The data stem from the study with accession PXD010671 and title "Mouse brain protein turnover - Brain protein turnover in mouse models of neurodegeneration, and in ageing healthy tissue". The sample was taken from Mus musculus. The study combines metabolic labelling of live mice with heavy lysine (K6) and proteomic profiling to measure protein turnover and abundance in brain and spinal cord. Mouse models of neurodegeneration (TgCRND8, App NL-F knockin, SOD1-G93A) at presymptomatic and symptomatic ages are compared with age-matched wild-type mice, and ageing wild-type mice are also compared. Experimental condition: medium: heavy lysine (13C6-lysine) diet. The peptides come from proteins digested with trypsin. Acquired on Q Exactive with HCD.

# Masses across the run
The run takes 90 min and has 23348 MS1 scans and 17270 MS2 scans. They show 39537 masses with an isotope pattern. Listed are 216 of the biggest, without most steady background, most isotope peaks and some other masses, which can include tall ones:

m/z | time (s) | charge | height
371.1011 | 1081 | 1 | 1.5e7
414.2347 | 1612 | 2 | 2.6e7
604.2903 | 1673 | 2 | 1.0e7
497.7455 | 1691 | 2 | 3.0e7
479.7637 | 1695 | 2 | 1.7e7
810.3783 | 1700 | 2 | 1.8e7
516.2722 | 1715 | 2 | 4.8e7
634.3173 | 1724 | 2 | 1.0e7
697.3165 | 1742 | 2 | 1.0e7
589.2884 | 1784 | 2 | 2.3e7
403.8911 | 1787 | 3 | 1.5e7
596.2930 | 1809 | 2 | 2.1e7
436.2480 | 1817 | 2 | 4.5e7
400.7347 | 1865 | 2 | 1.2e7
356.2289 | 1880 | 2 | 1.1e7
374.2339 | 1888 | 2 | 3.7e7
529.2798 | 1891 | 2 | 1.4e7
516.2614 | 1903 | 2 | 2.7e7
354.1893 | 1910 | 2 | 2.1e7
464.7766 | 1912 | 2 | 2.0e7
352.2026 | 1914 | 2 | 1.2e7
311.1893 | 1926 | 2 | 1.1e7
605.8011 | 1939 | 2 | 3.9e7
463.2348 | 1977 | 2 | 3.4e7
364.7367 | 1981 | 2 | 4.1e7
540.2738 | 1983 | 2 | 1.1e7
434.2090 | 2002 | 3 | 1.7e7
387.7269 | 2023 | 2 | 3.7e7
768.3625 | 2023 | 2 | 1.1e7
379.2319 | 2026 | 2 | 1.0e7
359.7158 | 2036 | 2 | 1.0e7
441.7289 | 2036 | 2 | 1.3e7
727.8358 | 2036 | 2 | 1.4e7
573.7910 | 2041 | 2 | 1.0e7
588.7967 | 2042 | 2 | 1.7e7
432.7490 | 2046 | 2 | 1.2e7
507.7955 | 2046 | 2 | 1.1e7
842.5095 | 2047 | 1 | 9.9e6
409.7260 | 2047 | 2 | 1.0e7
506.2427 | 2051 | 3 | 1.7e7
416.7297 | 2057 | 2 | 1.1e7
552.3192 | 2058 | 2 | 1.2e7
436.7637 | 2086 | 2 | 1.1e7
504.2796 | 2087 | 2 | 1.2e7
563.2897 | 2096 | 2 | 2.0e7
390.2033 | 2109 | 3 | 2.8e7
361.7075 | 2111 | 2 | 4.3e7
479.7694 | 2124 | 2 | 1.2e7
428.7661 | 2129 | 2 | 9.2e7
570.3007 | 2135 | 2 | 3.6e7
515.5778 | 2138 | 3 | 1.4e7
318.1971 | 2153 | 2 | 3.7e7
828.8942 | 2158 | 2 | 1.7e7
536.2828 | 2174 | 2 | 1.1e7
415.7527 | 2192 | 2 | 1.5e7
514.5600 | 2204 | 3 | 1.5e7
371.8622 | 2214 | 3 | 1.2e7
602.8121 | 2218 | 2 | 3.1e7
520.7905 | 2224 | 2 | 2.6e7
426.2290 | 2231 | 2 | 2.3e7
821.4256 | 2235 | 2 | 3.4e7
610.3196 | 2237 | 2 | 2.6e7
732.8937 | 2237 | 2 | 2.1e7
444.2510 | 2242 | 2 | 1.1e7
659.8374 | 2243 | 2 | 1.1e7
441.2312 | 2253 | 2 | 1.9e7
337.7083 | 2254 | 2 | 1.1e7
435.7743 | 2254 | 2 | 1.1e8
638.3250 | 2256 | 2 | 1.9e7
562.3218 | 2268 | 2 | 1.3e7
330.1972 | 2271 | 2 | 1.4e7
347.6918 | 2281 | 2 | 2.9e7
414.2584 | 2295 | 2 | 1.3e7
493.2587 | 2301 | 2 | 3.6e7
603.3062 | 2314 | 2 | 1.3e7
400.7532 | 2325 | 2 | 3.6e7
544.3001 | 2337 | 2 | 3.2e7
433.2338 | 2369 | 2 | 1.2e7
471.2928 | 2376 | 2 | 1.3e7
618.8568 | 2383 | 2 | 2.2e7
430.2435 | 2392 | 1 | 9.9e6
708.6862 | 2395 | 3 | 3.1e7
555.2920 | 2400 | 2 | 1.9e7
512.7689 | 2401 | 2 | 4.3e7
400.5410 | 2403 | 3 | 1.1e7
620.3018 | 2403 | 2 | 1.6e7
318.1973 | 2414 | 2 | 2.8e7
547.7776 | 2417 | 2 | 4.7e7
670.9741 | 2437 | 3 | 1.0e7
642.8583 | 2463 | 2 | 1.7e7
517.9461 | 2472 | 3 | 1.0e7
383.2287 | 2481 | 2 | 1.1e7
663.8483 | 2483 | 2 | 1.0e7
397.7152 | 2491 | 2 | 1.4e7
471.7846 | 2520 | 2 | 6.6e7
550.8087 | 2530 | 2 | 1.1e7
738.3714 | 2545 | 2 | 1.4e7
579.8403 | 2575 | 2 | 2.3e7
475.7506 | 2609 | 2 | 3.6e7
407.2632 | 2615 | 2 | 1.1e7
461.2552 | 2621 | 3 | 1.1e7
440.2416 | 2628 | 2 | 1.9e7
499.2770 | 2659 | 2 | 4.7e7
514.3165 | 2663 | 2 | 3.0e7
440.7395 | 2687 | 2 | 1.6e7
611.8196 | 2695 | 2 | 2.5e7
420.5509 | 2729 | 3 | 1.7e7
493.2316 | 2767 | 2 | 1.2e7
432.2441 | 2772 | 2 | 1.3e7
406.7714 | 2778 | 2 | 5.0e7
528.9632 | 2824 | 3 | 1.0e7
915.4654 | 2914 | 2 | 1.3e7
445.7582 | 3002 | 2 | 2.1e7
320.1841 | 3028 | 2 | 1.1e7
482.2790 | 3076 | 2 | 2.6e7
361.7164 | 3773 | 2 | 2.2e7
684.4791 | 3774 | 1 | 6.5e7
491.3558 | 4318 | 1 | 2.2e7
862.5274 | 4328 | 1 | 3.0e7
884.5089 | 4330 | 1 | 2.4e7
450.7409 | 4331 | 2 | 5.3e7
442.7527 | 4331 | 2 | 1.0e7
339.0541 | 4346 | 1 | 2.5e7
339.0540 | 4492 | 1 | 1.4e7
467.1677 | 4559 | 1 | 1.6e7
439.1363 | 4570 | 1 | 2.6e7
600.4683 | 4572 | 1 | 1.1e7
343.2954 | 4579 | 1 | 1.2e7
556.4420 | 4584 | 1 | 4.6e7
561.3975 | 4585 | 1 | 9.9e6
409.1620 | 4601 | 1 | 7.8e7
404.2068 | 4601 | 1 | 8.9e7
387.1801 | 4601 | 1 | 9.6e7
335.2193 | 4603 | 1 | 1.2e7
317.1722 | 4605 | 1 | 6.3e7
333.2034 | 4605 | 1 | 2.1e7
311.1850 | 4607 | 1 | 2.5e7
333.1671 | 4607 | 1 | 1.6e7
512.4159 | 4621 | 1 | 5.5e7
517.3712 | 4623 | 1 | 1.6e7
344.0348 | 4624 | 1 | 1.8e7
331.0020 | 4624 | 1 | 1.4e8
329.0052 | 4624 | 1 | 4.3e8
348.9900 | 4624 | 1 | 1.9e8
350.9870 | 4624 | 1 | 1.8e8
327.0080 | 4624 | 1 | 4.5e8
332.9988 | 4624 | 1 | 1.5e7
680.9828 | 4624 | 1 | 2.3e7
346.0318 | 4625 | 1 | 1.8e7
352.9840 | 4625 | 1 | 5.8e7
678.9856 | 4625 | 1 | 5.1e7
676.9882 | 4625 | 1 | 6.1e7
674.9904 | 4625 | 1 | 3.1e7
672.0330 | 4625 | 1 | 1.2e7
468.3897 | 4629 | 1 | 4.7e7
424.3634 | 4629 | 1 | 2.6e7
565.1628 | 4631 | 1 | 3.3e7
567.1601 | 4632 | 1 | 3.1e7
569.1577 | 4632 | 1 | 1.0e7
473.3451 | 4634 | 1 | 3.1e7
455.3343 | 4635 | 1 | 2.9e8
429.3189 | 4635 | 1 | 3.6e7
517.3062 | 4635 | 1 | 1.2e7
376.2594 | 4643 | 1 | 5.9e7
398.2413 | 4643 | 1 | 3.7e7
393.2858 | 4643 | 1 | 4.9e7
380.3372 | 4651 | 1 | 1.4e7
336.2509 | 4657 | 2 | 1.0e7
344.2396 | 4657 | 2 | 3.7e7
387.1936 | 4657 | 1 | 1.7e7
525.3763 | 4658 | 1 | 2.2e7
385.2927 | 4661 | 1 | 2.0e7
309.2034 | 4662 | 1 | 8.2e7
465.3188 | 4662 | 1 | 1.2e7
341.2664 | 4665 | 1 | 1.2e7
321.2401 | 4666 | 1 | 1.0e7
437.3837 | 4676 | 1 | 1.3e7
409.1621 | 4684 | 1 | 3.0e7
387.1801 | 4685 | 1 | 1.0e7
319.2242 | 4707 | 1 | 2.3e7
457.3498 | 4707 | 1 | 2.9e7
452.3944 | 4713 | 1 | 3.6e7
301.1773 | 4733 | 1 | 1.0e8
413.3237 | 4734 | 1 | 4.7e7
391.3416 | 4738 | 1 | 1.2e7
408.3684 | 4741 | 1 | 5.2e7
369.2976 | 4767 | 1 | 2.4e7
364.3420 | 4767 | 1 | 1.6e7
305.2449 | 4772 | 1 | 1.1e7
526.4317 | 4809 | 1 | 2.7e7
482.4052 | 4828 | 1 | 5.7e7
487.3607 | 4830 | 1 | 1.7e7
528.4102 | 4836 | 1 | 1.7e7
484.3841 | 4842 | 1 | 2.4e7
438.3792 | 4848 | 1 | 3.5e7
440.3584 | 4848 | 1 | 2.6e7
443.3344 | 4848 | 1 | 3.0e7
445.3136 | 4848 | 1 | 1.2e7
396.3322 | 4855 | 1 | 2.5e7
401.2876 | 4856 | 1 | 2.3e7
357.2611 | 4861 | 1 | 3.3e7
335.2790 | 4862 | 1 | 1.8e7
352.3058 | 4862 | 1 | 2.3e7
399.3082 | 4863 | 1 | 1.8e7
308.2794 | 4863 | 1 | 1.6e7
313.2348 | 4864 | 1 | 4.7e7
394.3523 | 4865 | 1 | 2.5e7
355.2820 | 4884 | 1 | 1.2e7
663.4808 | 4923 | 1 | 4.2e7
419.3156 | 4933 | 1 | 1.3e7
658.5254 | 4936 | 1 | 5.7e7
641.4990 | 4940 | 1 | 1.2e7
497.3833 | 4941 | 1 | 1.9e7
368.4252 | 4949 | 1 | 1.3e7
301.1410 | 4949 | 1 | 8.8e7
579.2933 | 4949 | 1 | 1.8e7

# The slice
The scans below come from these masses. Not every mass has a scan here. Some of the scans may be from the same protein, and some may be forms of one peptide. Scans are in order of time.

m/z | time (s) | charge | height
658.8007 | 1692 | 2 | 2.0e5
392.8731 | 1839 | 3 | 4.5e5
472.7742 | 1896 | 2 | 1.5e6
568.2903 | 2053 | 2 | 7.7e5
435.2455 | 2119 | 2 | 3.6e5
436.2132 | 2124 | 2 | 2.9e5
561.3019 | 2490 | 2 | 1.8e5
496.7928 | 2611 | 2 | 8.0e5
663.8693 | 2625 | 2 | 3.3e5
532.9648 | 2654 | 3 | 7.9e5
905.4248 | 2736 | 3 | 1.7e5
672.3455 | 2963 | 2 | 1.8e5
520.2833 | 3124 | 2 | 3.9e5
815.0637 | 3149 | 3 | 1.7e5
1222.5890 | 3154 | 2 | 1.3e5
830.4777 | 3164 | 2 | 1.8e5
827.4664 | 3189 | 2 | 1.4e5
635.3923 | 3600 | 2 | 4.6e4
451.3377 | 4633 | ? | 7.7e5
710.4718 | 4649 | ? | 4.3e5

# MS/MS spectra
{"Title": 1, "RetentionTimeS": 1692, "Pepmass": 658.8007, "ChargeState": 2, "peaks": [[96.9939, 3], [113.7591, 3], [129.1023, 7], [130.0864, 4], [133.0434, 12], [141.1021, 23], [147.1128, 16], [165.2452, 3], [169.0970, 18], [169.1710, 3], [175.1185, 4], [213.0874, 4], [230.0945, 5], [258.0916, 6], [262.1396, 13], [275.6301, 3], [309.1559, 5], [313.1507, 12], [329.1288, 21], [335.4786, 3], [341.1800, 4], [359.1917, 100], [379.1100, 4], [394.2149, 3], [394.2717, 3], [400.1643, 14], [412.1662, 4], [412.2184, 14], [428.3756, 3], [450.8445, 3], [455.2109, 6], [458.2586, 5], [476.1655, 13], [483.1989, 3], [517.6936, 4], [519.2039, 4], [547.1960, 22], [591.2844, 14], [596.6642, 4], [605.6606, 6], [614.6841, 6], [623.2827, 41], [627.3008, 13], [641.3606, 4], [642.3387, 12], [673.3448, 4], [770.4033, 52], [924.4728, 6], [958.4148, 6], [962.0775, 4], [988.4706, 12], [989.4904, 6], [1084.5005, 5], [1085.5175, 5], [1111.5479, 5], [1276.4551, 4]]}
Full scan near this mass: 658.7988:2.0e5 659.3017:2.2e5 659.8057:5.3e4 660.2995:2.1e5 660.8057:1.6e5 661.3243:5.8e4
Suggested sequence: APC(+57.02)AM(+15.99)PSQVPDK
Probability correct: 99%
Could also be: none
Peak identities: 129.1023 -> y(1)-H2O+ | 130.0864 -> y(1)-NH3+ | 133.0434 -> C(cam) immonium | 141.1021 -> a(2)+ | 147.1128 -> y(1)+ | 169.0970 -> b(2)+ | 213.0874 -> internal PD | 230.0945 -> internal PC(+57.02)-CO | 258.0916 -> internal PC(+57.02) | 262.1396 -> y(2)+ | 313.1507 -> internal PSQ | 329.1288 -> b(3)+ | 341.1800 -> y(3)-H2O+ | 359.1917 -> y(3)+ | 379.1100 -> internal C(+57.02)AM(+15.99) | 400.1643 -> b(4)+ | 412.2184 -> internal PSQV | 458.2586 -> y(4)+ | 476.1655 -> internal PC(+57.02)AM(+15.99) | 483.1989 -> b(5)-CH4SO+ | 519.2039 -> a(5)+ | 547.1960 -> b(5)+ | 591.2844 -> y(11)-CH4SO++ | 623.2827 -> y(11)++ | 673.3448 -> y(6)+ | 770.4033 -> y(7)+ | 924.4728 -> y(9)-CH4SO+ | 958.4148 -> b(9)+ | 988.4706 -> y(9)+ | 1084.5005 -> y(10)-CH4SO+

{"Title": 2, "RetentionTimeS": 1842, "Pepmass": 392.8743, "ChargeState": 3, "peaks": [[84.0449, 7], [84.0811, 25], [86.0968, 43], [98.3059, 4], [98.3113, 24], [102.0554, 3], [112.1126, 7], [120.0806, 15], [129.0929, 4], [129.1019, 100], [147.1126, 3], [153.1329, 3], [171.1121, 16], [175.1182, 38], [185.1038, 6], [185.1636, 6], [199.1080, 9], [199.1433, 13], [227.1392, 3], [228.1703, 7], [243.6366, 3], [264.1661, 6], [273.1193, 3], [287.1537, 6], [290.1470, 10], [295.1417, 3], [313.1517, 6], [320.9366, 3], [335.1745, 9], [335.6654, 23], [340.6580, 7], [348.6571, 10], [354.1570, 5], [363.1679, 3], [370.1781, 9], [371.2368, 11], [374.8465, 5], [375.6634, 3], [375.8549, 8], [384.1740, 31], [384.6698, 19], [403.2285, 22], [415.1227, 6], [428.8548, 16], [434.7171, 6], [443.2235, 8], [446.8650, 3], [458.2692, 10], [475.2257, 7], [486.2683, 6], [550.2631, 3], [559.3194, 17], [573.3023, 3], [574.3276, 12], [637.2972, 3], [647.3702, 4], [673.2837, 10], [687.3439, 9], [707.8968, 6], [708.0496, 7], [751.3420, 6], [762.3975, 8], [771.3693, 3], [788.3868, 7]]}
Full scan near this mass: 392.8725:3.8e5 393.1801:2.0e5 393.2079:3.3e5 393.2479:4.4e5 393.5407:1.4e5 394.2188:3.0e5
Suggested sequence: VKPTNSM(+15.99)IDR
Probability correct: 99%
Could also be: none
Peak identities: 84.0811 -> K-NH3 immonium | 86.0968 -> L/I immonium | 175.1182 -> y(1)+ | 228.1703 -> b(2)+ | 273.1193 -> y(2)-NH3+ | 290.1470 -> y(2)+ | 295.1417 -> internal PTN-H2O | 313.1517 -> internal PTN | 403.2285 -> y(3)+ | 443.2235 -> y(8)-CH4SO++ | 475.2257 -> y(8)++ | 486.2683 -> y(4)-CH4SO+ | 550.2631 -> y(4)+ | 573.3023 -> y(5)-CH4SO+ | 637.2972 -> y(5)+ | 687.3439 -> y(6)-CH4SO+ | 751.3420 -> y(6)+ | 788.3868 -> y(7)-CH4SO+

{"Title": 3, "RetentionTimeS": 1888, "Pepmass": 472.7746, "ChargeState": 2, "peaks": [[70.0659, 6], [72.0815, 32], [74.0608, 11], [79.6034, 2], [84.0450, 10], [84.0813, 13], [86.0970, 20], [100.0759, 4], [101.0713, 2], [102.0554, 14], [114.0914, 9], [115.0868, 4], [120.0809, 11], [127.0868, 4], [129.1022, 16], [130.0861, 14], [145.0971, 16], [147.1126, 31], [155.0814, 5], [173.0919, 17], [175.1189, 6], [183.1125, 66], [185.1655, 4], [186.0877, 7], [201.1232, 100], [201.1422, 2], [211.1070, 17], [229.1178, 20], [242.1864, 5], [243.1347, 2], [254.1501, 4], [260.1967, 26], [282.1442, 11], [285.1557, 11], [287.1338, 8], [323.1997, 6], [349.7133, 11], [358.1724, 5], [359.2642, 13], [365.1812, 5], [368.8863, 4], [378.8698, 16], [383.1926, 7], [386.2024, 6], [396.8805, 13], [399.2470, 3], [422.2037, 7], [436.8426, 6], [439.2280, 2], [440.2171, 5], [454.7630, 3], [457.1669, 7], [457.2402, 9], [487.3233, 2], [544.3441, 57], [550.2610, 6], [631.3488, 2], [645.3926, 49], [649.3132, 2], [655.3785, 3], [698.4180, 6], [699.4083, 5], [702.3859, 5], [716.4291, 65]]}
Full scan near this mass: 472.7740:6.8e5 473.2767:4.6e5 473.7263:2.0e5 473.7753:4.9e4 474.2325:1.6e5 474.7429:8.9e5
Suggested sequence: EVATGQVLK
Probability correct: 99%
Could also be: none
Peak identities: 72.0815 -> V immonium | 74.0608 -> T immonium | 84.0450 -> E-H2O immonium | 84.0813 -> K-NH3 immonium | 86.0970 -> L/I immonium | 101.0713 -> Q immonium | 102.0554 -> a(1)+ | 129.1022 -> y(1)-H2O+ | 130.0861 -> y(1)-NH3+ | 145.0971 -> internal AT-CO | 147.1126 -> y(1)+ | 155.0814 -> internal AT-H2O | 173.0919 -> internal AT | 186.0877 -> internal GQ | 201.1232 -> a(2)+ | 211.1070 -> b(2)-H2O+ | 229.1178 -> b(2)+ | 242.1864 -> y(2)-H2O+ | 260.1967 -> y(2)+ | 282.1442 -> b(3)-H2O+ | 285.1557 -> internal GQV | 287.1338 -> internal TGQ | 323.1997 -> y(6)++ | 349.7133 -> y(7)-H2O++ | 358.1724 -> internal ATGQ | 359.2642 -> y(3)+ | 383.1926 -> b(4)-H2O+ | 386.2024 -> internal TGQV | 399.2470 -> y(8)-H2O++ | 440.2171 -> b(5)-H2O+ | 487.3233 -> y(4)+ | 544.3441 -> y(5)+ | 645.3926 -> y(6)+ | 698.4180 -> y(7)-H2O+ | 699.4083 -> y(7)-NH3+ | 716.4291 -> y(7)+

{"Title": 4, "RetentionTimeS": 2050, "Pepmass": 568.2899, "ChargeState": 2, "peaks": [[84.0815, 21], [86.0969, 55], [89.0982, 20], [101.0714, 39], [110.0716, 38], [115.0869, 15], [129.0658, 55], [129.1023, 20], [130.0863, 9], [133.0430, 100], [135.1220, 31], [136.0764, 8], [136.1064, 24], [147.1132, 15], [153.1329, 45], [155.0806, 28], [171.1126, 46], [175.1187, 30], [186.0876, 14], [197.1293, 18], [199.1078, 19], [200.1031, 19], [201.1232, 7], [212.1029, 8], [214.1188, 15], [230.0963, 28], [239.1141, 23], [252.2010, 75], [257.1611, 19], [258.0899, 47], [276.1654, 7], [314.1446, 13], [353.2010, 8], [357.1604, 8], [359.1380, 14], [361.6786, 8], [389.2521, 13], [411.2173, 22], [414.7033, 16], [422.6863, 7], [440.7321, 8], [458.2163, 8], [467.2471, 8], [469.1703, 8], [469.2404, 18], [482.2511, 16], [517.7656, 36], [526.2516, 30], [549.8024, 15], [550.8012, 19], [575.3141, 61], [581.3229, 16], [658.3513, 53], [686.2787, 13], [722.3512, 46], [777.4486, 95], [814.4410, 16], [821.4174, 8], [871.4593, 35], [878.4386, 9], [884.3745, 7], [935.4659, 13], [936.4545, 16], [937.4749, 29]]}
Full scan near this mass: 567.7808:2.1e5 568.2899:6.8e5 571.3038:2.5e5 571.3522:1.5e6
Suggested sequence: TPC(+57.02)PVVDDVK(+6.02)
Probability correct: 99%
Could also be: none
Peak identities: 133.0430 -> C(cam) immonium | 135.1220 -> y(1)-H2O+ | 136.1064 -> y(1)-NH3+ | 153.1329 -> y(1)+ | 171.1126 -> a(2)+ | 199.1078 -> b(2)+ | 252.2010 -> y(2)+ | 357.1604 -> internal C(+57.02)PV | 359.1380 -> b(3)+ | 469.2404 -> y(8)++ | 482.2511 -> y(4)+ | 517.7656 -> y(9)++ | 526.2516 -> internal PVVDD | 581.3229 -> y(5)+ | 777.4486 -> y(7)+ | 884.3745 -> b(8)+ | 937.4749 -> y(8)+

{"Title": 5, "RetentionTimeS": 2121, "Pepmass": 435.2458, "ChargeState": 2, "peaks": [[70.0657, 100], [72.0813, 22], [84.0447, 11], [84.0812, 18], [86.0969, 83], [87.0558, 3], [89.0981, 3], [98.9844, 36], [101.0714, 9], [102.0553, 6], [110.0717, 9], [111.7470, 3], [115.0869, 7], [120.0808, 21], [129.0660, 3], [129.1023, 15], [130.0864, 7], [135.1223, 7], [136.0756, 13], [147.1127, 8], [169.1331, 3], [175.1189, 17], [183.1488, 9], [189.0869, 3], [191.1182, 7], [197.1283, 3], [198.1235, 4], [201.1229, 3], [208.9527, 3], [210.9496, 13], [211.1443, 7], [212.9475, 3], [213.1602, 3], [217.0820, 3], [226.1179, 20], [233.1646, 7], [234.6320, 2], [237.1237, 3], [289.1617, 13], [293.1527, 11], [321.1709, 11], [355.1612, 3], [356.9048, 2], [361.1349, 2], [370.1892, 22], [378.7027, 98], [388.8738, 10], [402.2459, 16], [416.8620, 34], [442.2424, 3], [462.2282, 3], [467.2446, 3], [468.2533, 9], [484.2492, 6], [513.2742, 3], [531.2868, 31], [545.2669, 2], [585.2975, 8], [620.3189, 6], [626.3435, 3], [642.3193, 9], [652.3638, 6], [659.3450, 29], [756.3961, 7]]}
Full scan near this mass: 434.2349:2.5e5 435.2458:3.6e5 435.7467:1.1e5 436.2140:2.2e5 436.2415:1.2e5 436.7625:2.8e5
Suggested sequence: LPQELGGR
Probability correct: 99%
Could also be: none
Peak identities: 70.0657 -> P immonium | 84.0447 -> E-H2O immonium | 86.0969 -> L/I immonium | 101.0714 -> Q immonium | 102.0553 -> E immonium | 175.1189 -> y(1)+ | 183.1488 -> a(2)+ | 198.1235 -> internal PQ-CO | 211.1443 -> b(2)+ | 226.1179 -> internal PQ | 289.1617 -> y(3)+ | 321.1709 -> y(6)-H2O++ | 355.1612 -> internal PQE | 370.1892 -> y(7)-NH3++ | 378.7027 -> y(7)++ | 402.2459 -> y(4)+ | 513.2742 -> y(5)-H2O+ | 531.2868 -> y(5)+ | 642.3193 -> y(6)-NH3+ | 659.3450 -> y(6)+ | 756.3961 -> y(7)+

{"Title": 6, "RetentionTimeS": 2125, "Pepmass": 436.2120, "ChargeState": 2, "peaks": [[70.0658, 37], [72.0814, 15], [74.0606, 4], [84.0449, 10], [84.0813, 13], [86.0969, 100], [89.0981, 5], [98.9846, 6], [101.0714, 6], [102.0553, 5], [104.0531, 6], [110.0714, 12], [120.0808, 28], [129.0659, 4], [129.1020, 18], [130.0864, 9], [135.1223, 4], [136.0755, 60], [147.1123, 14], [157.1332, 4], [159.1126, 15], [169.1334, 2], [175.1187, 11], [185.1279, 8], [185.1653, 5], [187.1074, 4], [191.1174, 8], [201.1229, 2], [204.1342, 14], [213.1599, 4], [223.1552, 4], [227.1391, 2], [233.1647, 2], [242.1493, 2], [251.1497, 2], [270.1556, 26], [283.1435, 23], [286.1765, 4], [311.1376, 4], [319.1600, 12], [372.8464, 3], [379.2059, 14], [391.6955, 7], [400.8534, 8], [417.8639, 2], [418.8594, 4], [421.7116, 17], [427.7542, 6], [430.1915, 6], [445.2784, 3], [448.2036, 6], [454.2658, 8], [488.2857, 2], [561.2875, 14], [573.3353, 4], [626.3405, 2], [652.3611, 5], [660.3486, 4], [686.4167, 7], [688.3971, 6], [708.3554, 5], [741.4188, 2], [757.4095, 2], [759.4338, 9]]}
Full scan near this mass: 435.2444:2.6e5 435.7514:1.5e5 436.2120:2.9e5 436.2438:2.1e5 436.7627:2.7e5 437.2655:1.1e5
Suggested sequence: YFIEDGK
Probability correct: 99%
Could also be: none
Peak identities: 84.0449 -> E-H2O immonium | 84.0813 -> K-NH3 immonium | 86.0969 -> L/I immonium | 102.0553 -> E immonium | 120.0808 -> F immonium | 129.1020 -> y(1)-H2O+ | 130.0864 -> y(1)-NH3+ | 136.0755 -> Y immonium | 147.1123 -> y(1)+ | 187.1074 -> y(2)-NH3+ | 204.1342 -> y(2)+ | 283.1435 -> a(2)+ | 311.1376 -> b(2)+ | 319.1600 -> y(3)+ | 430.1915 -> y(4)-H2O+ | 448.2036 -> y(4)+ | 561.2875 -> y(5)+ | 708.3554 -> y(6)+

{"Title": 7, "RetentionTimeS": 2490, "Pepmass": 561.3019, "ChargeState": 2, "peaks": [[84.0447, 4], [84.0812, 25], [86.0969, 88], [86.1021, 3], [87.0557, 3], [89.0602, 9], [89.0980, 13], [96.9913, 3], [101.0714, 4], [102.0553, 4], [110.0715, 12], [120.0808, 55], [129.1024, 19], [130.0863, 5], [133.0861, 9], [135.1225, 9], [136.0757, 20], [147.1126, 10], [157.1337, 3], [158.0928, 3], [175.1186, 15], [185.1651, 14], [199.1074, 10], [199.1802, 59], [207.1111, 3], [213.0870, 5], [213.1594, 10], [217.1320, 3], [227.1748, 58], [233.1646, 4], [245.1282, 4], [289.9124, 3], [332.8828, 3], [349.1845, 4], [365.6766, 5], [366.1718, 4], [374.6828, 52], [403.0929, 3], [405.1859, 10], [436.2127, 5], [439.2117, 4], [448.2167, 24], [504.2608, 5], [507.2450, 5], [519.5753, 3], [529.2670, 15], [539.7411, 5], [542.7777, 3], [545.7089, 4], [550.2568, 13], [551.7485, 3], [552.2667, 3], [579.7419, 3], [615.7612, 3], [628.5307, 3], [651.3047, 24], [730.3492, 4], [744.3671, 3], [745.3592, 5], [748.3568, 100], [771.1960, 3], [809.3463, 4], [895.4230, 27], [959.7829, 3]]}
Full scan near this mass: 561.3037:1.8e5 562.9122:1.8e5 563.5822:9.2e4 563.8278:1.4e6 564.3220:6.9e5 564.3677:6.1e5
Suggested sequence: LLFPTNSSSR
Probability correct: 99%
Could also be: none
Peak identities: 86.0969 -> L/I immonium | 87.0557 -> N immonium | 120.0808 -> F immonium | 158.0928 -> y(1)-NH3+ | 175.1186 -> y(1)+ | 199.1074 -> internal PT | 199.1802 -> a(2)+ | 217.1320 -> internal FP-CO | 227.1748 -> b(2)+ | 245.1282 -> internal FP | 349.1845 -> y(3)+ | 365.6766 -> y(7)-H2O++ | 366.1718 -> y(7)-NH3++ | 374.6828 -> y(7)++ | 436.2127 -> y(4)+ | 439.2117 -> y(8)-H2O++ | 448.2167 -> y(8)++ | 550.2568 -> y(5)+ | 651.3047 -> y(6)+ | 730.3492 -> y(7)-H2O+ | 748.3568 -> y(7)+ | 895.4230 -> y(8)+

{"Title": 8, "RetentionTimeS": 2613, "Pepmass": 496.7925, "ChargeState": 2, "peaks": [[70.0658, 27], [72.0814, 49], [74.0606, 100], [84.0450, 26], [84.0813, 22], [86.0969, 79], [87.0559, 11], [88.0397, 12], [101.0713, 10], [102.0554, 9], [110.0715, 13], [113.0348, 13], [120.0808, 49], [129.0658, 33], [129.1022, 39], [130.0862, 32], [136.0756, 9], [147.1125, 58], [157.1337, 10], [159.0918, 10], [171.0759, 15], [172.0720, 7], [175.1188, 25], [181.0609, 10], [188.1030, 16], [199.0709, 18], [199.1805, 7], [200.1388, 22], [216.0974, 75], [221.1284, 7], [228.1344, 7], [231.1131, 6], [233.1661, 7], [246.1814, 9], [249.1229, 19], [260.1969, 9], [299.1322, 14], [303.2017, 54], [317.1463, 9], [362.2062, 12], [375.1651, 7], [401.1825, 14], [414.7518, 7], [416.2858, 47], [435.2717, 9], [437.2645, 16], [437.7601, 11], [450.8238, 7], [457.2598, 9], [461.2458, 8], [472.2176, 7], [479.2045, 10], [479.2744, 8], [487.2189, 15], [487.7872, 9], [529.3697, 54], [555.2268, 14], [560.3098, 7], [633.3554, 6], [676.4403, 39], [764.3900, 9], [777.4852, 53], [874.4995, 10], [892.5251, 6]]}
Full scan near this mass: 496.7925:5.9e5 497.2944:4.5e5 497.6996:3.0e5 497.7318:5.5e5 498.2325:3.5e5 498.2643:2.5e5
Suggested sequence: TNTFIIGVK
Probability correct: 99%
Could also be: none
Peak identities: 72.0814 -> V immonium | 74.0606 -> a(1)+ | 84.0813 -> K-NH3 immonium | 86.0969 -> L/I immonium | 87.0559 -> N immonium | 120.0808 -> F immonium | 129.1022 -> y(1)-H2O+ | 130.0862 -> y(1)-NH3+ | 147.1125 -> y(1)+ | 188.1030 -> a(2)+ | 199.0709 -> b(2)-NH3+ | 216.0974 -> b(2)+ | 221.1284 -> internal TF-CO | 231.1131 -> internal TF-H2O | 246.1814 -> y(2)+ | 249.1229 -> internal TF | 299.1322 -> b(3)-H2O+ | 303.2017 -> y(3)+ | 317.1463 -> b(3)+ | 362.2062 -> internal TFI | 416.2858 -> y(4)+ | 437.2645 -> y(8)-H2O++ | 487.7872 -> precursor-H2O++ | 529.3697 -> y(5)+ | 676.4403 -> y(6)+ | 777.4852 -> y(7)+ | 874.4995 -> y(8)-NH3+

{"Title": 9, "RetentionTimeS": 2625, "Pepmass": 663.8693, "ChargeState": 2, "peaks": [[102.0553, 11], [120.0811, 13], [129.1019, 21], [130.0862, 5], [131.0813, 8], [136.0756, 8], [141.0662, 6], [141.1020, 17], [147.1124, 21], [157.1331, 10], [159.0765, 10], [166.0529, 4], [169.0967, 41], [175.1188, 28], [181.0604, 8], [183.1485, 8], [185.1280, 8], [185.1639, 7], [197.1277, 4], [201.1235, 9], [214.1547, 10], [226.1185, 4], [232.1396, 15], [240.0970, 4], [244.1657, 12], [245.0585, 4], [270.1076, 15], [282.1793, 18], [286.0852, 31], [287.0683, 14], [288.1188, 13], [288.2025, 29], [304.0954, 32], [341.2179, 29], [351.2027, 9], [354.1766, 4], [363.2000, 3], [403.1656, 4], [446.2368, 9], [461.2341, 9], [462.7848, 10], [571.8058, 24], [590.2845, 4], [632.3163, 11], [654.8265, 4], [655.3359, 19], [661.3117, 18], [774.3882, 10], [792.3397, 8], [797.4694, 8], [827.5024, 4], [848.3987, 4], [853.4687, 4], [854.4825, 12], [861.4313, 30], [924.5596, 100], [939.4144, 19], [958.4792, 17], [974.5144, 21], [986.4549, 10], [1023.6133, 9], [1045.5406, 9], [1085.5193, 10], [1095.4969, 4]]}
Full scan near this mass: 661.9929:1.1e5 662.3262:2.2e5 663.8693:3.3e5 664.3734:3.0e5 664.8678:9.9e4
Suggested sequence: IAPALSIAEAQDK
Probability correct: 99%
Could also be: none
Peak identities: 102.0553 -> E immonium | 129.1019 -> y(1)-H2O+ | 130.0862 -> y(1)-NH3+ | 147.1124 -> y(1)+ | 157.1331 -> a(2)+ | 185.1280 -> b(2)+ | 282.1793 -> b(3)+ | 461.2341 -> y(4)+ | 571.8058 -> y(11)++ | 590.2845 -> y(5)+ | 661.3117 -> y(6)+ | 774.3882 -> y(7)+ | 861.4313 -> y(8)+ | 974.5144 -> y(9)+ | 1045.5406 -> y(10)+

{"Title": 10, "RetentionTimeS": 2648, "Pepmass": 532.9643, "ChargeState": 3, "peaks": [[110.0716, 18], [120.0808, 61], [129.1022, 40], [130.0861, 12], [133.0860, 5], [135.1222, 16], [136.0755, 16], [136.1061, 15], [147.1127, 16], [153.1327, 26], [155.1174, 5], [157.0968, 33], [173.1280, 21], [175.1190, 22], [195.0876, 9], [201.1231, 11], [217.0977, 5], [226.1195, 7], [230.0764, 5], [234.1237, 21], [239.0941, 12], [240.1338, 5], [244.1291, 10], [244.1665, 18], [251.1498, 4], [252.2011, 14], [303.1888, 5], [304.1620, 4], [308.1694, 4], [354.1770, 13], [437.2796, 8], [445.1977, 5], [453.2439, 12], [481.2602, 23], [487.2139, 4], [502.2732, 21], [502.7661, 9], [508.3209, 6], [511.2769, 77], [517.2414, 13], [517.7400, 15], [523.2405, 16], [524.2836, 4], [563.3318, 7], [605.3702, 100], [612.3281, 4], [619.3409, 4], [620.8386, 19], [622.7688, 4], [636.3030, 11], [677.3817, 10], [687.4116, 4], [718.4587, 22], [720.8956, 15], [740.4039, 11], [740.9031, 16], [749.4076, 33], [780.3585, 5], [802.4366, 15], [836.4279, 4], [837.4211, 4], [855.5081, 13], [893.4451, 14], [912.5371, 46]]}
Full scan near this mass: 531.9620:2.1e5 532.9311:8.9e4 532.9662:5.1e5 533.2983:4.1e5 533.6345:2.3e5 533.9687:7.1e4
Suggested sequence: VGSLDNVGHLPAGGAVK(+6.02)
Probability correct: 99%
Could also be: none
Peak identities: 110.0716 -> H immonium | 129.1022 -> a(2)+ | 135.1222 -> y(1)-H2O+ | 136.1061 -> y(1)-NH3+ | 153.1327 -> y(1)+ | 157.0968 -> b(2)+ | 173.1280 -> internal SL-CO | 195.0876 -> internal GH | 201.1231 -> internal SL | 226.1195 -> b(3)-H2O+ | 230.0764 -> internal DN | 244.1291 -> b(3)+ | 251.1498 -> internal HL | 252.2011 -> y(2)+ | 303.1888 -> y(7)++ | 308.1694 -> internal GHL | 354.1770 -> internal PAGGA | 437.2796 -> y(5)+ | 453.2439 -> internal PAGGAV | 508.3209 -> y(6)+ | 563.3318 -> y(12)++ | 605.3702 -> y(7)+ | 612.3281 -> y(13)-NH3++ | 620.8386 -> y(13)++ | 677.3817 -> y(14)++ | 718.4587 -> y(8)+ | 720.8956 -> y(15)++ | 740.4039 -> y(16)-H2O++ | 740.9031 -> y(16)-H2O++ 13C | 749.4076 -> y(16)++ | 855.5081 -> y(9)+ | 912.5371 -> y(10)+

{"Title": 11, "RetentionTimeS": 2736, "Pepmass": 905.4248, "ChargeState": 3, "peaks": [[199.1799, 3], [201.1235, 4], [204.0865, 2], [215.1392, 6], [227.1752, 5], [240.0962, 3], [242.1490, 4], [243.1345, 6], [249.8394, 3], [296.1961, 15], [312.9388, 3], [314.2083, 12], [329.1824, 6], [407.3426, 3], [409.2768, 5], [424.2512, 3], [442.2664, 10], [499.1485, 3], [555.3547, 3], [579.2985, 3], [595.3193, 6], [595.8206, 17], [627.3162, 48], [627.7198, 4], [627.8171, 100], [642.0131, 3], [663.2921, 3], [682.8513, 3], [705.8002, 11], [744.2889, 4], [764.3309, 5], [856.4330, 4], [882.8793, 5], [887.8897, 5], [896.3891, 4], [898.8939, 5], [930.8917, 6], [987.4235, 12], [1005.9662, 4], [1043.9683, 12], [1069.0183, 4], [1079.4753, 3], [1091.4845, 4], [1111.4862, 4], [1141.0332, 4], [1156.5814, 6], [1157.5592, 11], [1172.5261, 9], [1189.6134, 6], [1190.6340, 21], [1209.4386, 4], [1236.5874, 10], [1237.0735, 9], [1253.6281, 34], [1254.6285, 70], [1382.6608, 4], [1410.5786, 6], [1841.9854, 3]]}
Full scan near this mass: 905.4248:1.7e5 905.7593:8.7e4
Suggested sequence: IEQGSLILSNVQPSDTMVTQC(+57.02)EAR, carrying a potassium ion in place of a proton (+37.956 Da) at an undetermined site
Probability correct: 35%
Could also be: none
Peak identities: 215.1392 -> a(2)+ | 243.1345 -> b(2)+ | 663.2921 -> y(5)+ | 764.3309 -> y(6)+ | 930.8917 -> y(16)++ | 987.4235 -> y(17)++ | 1043.9683 -> y(18)++ | 1091.4845 -> y(19)-H2O++ | 1172.5261 -> y(21)++ | 1236.5874 -> y(22)++

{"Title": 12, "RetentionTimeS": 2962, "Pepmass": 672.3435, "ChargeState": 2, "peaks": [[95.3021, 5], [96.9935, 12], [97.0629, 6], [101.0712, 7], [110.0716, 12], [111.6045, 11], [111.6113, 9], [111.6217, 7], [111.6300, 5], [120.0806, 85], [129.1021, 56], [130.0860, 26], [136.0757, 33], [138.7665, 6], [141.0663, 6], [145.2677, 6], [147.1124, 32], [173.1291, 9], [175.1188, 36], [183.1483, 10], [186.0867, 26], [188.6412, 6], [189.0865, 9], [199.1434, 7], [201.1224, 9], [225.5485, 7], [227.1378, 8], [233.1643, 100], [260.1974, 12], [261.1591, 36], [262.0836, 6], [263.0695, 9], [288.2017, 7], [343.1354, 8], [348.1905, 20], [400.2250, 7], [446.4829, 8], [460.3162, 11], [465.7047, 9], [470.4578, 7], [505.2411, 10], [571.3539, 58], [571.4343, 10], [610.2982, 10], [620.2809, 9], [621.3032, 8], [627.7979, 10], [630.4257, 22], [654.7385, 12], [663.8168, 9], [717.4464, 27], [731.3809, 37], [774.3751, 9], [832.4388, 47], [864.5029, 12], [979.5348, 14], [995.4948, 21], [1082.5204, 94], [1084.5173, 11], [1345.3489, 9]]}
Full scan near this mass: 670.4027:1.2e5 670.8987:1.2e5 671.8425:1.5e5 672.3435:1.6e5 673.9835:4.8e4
Suggested sequence: LFSYTC(+57.02)PSVLR at M+1
Probability correct: 99%
Could also be: none
Peak identities: 120.0806 -> F immonium | 136.0757 -> Y immonium | 175.1188 -> y(1)+ | 233.1643 -> a(2)+ | 261.1591 -> b(2)+ | 262.0836 -> internal TC(+57.02) | 288.2017 -> y(2)+ | 348.1905 -> b(3)+ | 571.3539 -> y(5)+ | 731.3809 -> y(6)+ | 832.4388 -> y(7)+ | 995.4948 -> y(8)+ | 1082.5204 -> y(9)+

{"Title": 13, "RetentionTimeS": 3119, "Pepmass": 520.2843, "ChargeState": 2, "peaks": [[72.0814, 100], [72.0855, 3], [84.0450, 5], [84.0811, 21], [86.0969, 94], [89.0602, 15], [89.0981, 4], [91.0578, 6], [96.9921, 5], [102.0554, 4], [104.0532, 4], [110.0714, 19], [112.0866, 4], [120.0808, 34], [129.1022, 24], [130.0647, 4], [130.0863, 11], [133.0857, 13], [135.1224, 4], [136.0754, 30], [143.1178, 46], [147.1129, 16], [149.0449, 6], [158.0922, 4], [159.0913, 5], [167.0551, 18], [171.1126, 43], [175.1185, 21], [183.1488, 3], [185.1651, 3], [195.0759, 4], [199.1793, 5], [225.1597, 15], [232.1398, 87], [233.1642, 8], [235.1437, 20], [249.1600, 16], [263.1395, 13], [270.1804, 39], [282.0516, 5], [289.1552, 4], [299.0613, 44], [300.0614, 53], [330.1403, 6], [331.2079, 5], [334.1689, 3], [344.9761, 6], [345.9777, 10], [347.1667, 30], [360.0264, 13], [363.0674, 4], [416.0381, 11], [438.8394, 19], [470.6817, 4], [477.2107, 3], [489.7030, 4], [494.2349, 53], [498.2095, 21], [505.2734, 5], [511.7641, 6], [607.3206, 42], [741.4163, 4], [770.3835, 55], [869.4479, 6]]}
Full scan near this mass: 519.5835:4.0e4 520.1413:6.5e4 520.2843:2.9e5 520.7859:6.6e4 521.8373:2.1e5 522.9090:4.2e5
Suggested sequence: no reliable match

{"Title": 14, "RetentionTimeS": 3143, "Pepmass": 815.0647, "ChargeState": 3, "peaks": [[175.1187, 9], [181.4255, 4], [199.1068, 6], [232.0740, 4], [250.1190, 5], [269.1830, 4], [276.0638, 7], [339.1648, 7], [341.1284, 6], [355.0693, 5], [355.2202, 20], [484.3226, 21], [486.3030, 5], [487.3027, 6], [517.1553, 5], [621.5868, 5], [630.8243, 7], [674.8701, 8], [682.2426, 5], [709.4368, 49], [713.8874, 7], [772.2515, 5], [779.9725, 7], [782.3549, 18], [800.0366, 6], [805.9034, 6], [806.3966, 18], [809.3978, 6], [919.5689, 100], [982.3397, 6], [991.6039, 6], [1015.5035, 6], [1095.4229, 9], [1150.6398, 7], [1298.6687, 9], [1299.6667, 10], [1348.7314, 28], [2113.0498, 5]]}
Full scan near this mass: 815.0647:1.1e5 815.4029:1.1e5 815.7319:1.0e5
Suggested sequence: C(+57.02)DSTAFGADGLPTC(+57.02)APLPQPVLR
Probability correct: 90%
Could also be: none
Peak identities: 175.1187 -> y(1)+ | 199.1068 -> internal PT | 232.0740 -> internal C(+57.02)A | 276.0638 -> b(2)+ | 355.2202 -> y(6)++ | 484.3226 -> y(4)+ | 487.3027 -> y(9)-NH3++ | 674.8701 -> y(12)++ | 682.2426 -> b(6)+ | 709.4368 -> y(6)+ | 809.3978 -> precursor-NH3+++ | 919.5689 -> y(8)+ | 982.3397 -> b(10)+ | 1095.4229 -> b(11)+ | 1150.6398 -> y(10)+ | 1348.7314 -> y(12)+

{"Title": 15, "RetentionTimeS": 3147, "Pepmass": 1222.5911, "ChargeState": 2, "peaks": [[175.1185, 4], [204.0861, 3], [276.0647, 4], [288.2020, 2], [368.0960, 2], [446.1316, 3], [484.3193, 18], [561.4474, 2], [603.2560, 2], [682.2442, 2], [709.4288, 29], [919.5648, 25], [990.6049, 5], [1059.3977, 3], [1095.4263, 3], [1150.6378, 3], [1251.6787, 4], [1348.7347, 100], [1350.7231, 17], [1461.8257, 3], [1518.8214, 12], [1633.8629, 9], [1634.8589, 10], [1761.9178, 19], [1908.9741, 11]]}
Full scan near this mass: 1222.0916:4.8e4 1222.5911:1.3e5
Suggested sequence: C(+57.02)DSTAFGADGLPTC(+57.02)APLPQPVLR at M+1
Probability correct: 99%
Could also be: none
Peak identities: 175.1185 -> y(1)+ | 276.0647 -> b(2)+ | 288.2020 -> y(2)+ | 446.1316 -> b(4)-H2O+ | 484.3193 -> y(4)+ | 682.2442 -> b(6)+ | 709.4288 -> y(6)+ | 919.5648 -> y(8)+ | 990.6049 -> y(9)+ | 1095.4263 -> b(11)+ | 1150.6378 -> y(10)+ | 1251.6787 -> y(11)+ | 1348.7347 -> y(12)+ | 1461.8257 -> y(13)+ | 1518.8214 -> y(14)+ | 1633.8629 -> y(15)+ | 1634.8589 -> y(15)+ 13C | 1761.9178 -> y(17)+ | 1908.9741 -> y(18)+

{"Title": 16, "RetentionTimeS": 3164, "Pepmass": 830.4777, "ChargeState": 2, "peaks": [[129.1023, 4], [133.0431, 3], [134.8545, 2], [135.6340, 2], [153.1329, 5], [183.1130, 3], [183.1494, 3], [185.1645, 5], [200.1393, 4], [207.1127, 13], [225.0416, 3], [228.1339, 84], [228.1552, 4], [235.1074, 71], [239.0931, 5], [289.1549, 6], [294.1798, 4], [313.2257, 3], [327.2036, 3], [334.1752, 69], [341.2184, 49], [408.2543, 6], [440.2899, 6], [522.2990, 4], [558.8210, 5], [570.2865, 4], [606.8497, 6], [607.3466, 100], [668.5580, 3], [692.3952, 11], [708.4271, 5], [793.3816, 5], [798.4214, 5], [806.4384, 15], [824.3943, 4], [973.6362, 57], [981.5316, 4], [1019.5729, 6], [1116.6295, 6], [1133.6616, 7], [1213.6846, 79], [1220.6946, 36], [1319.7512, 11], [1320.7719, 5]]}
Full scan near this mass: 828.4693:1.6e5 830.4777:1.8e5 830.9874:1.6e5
Suggested sequence: SFVIPPAELAINPSAK(+6.02)
Probability correct: 99%
Could also be: none
Peak identities: 153.1329 -> y(1)+ | 200.1393 -> internal IN-CO | 207.1127 -> a(2)+ | 228.1339 -> internal IN | 235.1074 -> b(2)+ | 334.1752 -> b(3)+ | 408.2543 -> y(4)+ | 522.2990 -> y(5)+ | 558.8210 -> y(11)++ | 607.3466 -> y(12)++ | 1019.5729 -> y(10)+ | 1116.6295 -> y(11)+ | 1213.6846 -> y(12)+

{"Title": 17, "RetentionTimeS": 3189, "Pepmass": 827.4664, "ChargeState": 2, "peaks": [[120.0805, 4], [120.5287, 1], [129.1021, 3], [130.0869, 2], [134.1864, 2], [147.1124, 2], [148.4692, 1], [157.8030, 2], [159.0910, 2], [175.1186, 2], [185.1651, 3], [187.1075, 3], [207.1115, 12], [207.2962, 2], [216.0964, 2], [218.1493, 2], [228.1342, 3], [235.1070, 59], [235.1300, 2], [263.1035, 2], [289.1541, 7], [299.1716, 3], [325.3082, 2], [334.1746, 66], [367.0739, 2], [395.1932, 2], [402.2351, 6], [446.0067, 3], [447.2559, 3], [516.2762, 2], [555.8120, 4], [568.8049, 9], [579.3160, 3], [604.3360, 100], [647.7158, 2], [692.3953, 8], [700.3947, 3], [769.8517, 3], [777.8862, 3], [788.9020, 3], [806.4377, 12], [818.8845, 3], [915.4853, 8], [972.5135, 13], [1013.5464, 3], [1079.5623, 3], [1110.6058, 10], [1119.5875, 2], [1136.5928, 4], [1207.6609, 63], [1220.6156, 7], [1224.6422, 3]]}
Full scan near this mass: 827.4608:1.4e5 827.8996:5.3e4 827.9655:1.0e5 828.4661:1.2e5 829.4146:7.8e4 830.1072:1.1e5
Relative to scan 16, the neutral mass is about 6.02 Da lighter. Recurring here: scan 16's b(2)+ and b(3)+. Shifted by that mass: scan 16's y(1)+ to 147.1124, y(4)+ to 402.2351, y(5)+ to 516.2762, y(10)+ to 1013.5464, y(11)+ to 1110.6058.
Suggested sequence: SFVIPPAELAINPSAK
Probability correct: 99%
Could also be: none
Peak identities: 120.0805 -> F immonium | 129.1021 -> y(1)-H2O+ | 130.0869 -> y(1)-NH3+ | 147.1124 -> y(1)+ | 207.1115 -> a(2)+ | 218.1493 -> y(2)+ | 228.1342 -> internal IN | 235.1070 -> b(2)+ | 299.1716 -> internal AIN | 334.1746 -> b(3)+ | 395.1932 -> internal PPAE | 402.2351 -> y(4)+ | 447.2559 -> b(4)+ | 516.2762 -> y(5)+ | 555.8120 -> y(11)++ | 579.3160 -> internal PPAELA | 604.3360 -> y(12)++ | 700.3947 -> y(7)+ | 1013.5464 -> y(10)+ | 1110.6058 -> y(11)+ | 1207.6609 -> y(12)+

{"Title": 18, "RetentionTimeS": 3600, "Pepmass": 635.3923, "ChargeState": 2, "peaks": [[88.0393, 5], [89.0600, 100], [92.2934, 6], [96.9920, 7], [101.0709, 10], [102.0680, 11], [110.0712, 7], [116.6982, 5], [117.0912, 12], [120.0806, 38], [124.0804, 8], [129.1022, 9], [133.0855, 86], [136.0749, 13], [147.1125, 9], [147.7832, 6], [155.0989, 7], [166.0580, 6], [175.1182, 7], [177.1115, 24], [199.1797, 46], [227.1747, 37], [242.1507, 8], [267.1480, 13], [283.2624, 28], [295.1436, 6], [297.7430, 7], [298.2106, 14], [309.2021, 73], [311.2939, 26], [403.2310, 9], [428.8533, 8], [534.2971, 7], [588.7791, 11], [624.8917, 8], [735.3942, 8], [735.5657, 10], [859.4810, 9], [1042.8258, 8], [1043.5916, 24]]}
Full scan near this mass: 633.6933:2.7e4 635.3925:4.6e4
Suggested sequence: LLAITELLQQK
Probability correct: 60%
Could also be: none
Peak identities: 101.0709 -> Q immonium | 129.1022 -> y(1)-H2O+ | 147.1125 -> y(1)+ | 199.1797 -> a(2)+ | 227.1747 -> b(2)+ | 298.2106 -> b(3)+ | 403.2310 -> y(3)+ | 859.4810 -> y(7)+ | 1043.5916 -> y(9)+

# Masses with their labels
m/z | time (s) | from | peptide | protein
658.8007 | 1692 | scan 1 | APC(+57.02)AM(+15.99)PSQVPDK | Astn1
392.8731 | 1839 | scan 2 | VKPTNSM(+15.99)IDR | L1cam
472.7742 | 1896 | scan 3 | EVATGQVLK | Astn1
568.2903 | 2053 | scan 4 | TPC(+57.02)PVVDDVK(+6.02) | Astn1
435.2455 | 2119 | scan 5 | LPQELGGR | Ephb6
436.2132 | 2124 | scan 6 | YFIEDGK | L1cam
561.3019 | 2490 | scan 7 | LLFPTNSSSR | L1cam
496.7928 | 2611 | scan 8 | TNTFIIGVK | Ggt7
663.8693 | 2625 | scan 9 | IAPALSIAEAQDK | Snx19
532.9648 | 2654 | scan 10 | VGSLDNVGHLPAGGAVK(+6.02) | Map4
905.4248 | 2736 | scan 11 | IEQGSLILSNVQPSDTMVTQC(+57.02)EAR, carrying a potassium ion in place of a proton (+37.956 Da) at an undetermined site (only a guess) | a variant or close relative of L1cam, if the peptide is right
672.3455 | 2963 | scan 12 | LFSYTC(+57.02)PSVLR at M+1 | Ephb6
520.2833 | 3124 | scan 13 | no label | -
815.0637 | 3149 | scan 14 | C(+57.02)DSTAFGADGLPTC(+57.02)APLPQPVLR | Astn1
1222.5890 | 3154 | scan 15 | C(+57.02)DSTAFGADGLPTC(+57.02)APLPQPVLR at M+1 | Astn1
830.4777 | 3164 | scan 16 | SFVIPPAELAINPSAK(+6.02) | Astn1
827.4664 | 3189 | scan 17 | SFVIPPAELAINPSAK | Astn1
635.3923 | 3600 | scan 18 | LLAITELLQQK (uncertain) | Rasa1, if the peptide is right
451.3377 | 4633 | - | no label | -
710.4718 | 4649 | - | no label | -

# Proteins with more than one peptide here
- Scans 1, 3, 4, 14, 15, 16 and 17: 5 peptides of Astrotactin-1 (Astn1, Q61137). These scans cover residues 557-572, 746-754, 1013-1035, 1099-1110 and 1151-1160 of its 1302 residues.
- Scans 2, 6 and 7: 3 peptides of Neural cell adhesion molecule L1 (L1cam, P11627). These scans cover residues 228-237, 241-250 and 568-574 of its 1260 residues. Scan 11 may belong here too.
- Scans 5 and 12: 2 peptides of Ephrin type-B receptor 6 (Ephb6, O08644). These scans cover residues 222-232 and 386-393 of its 1014 residues.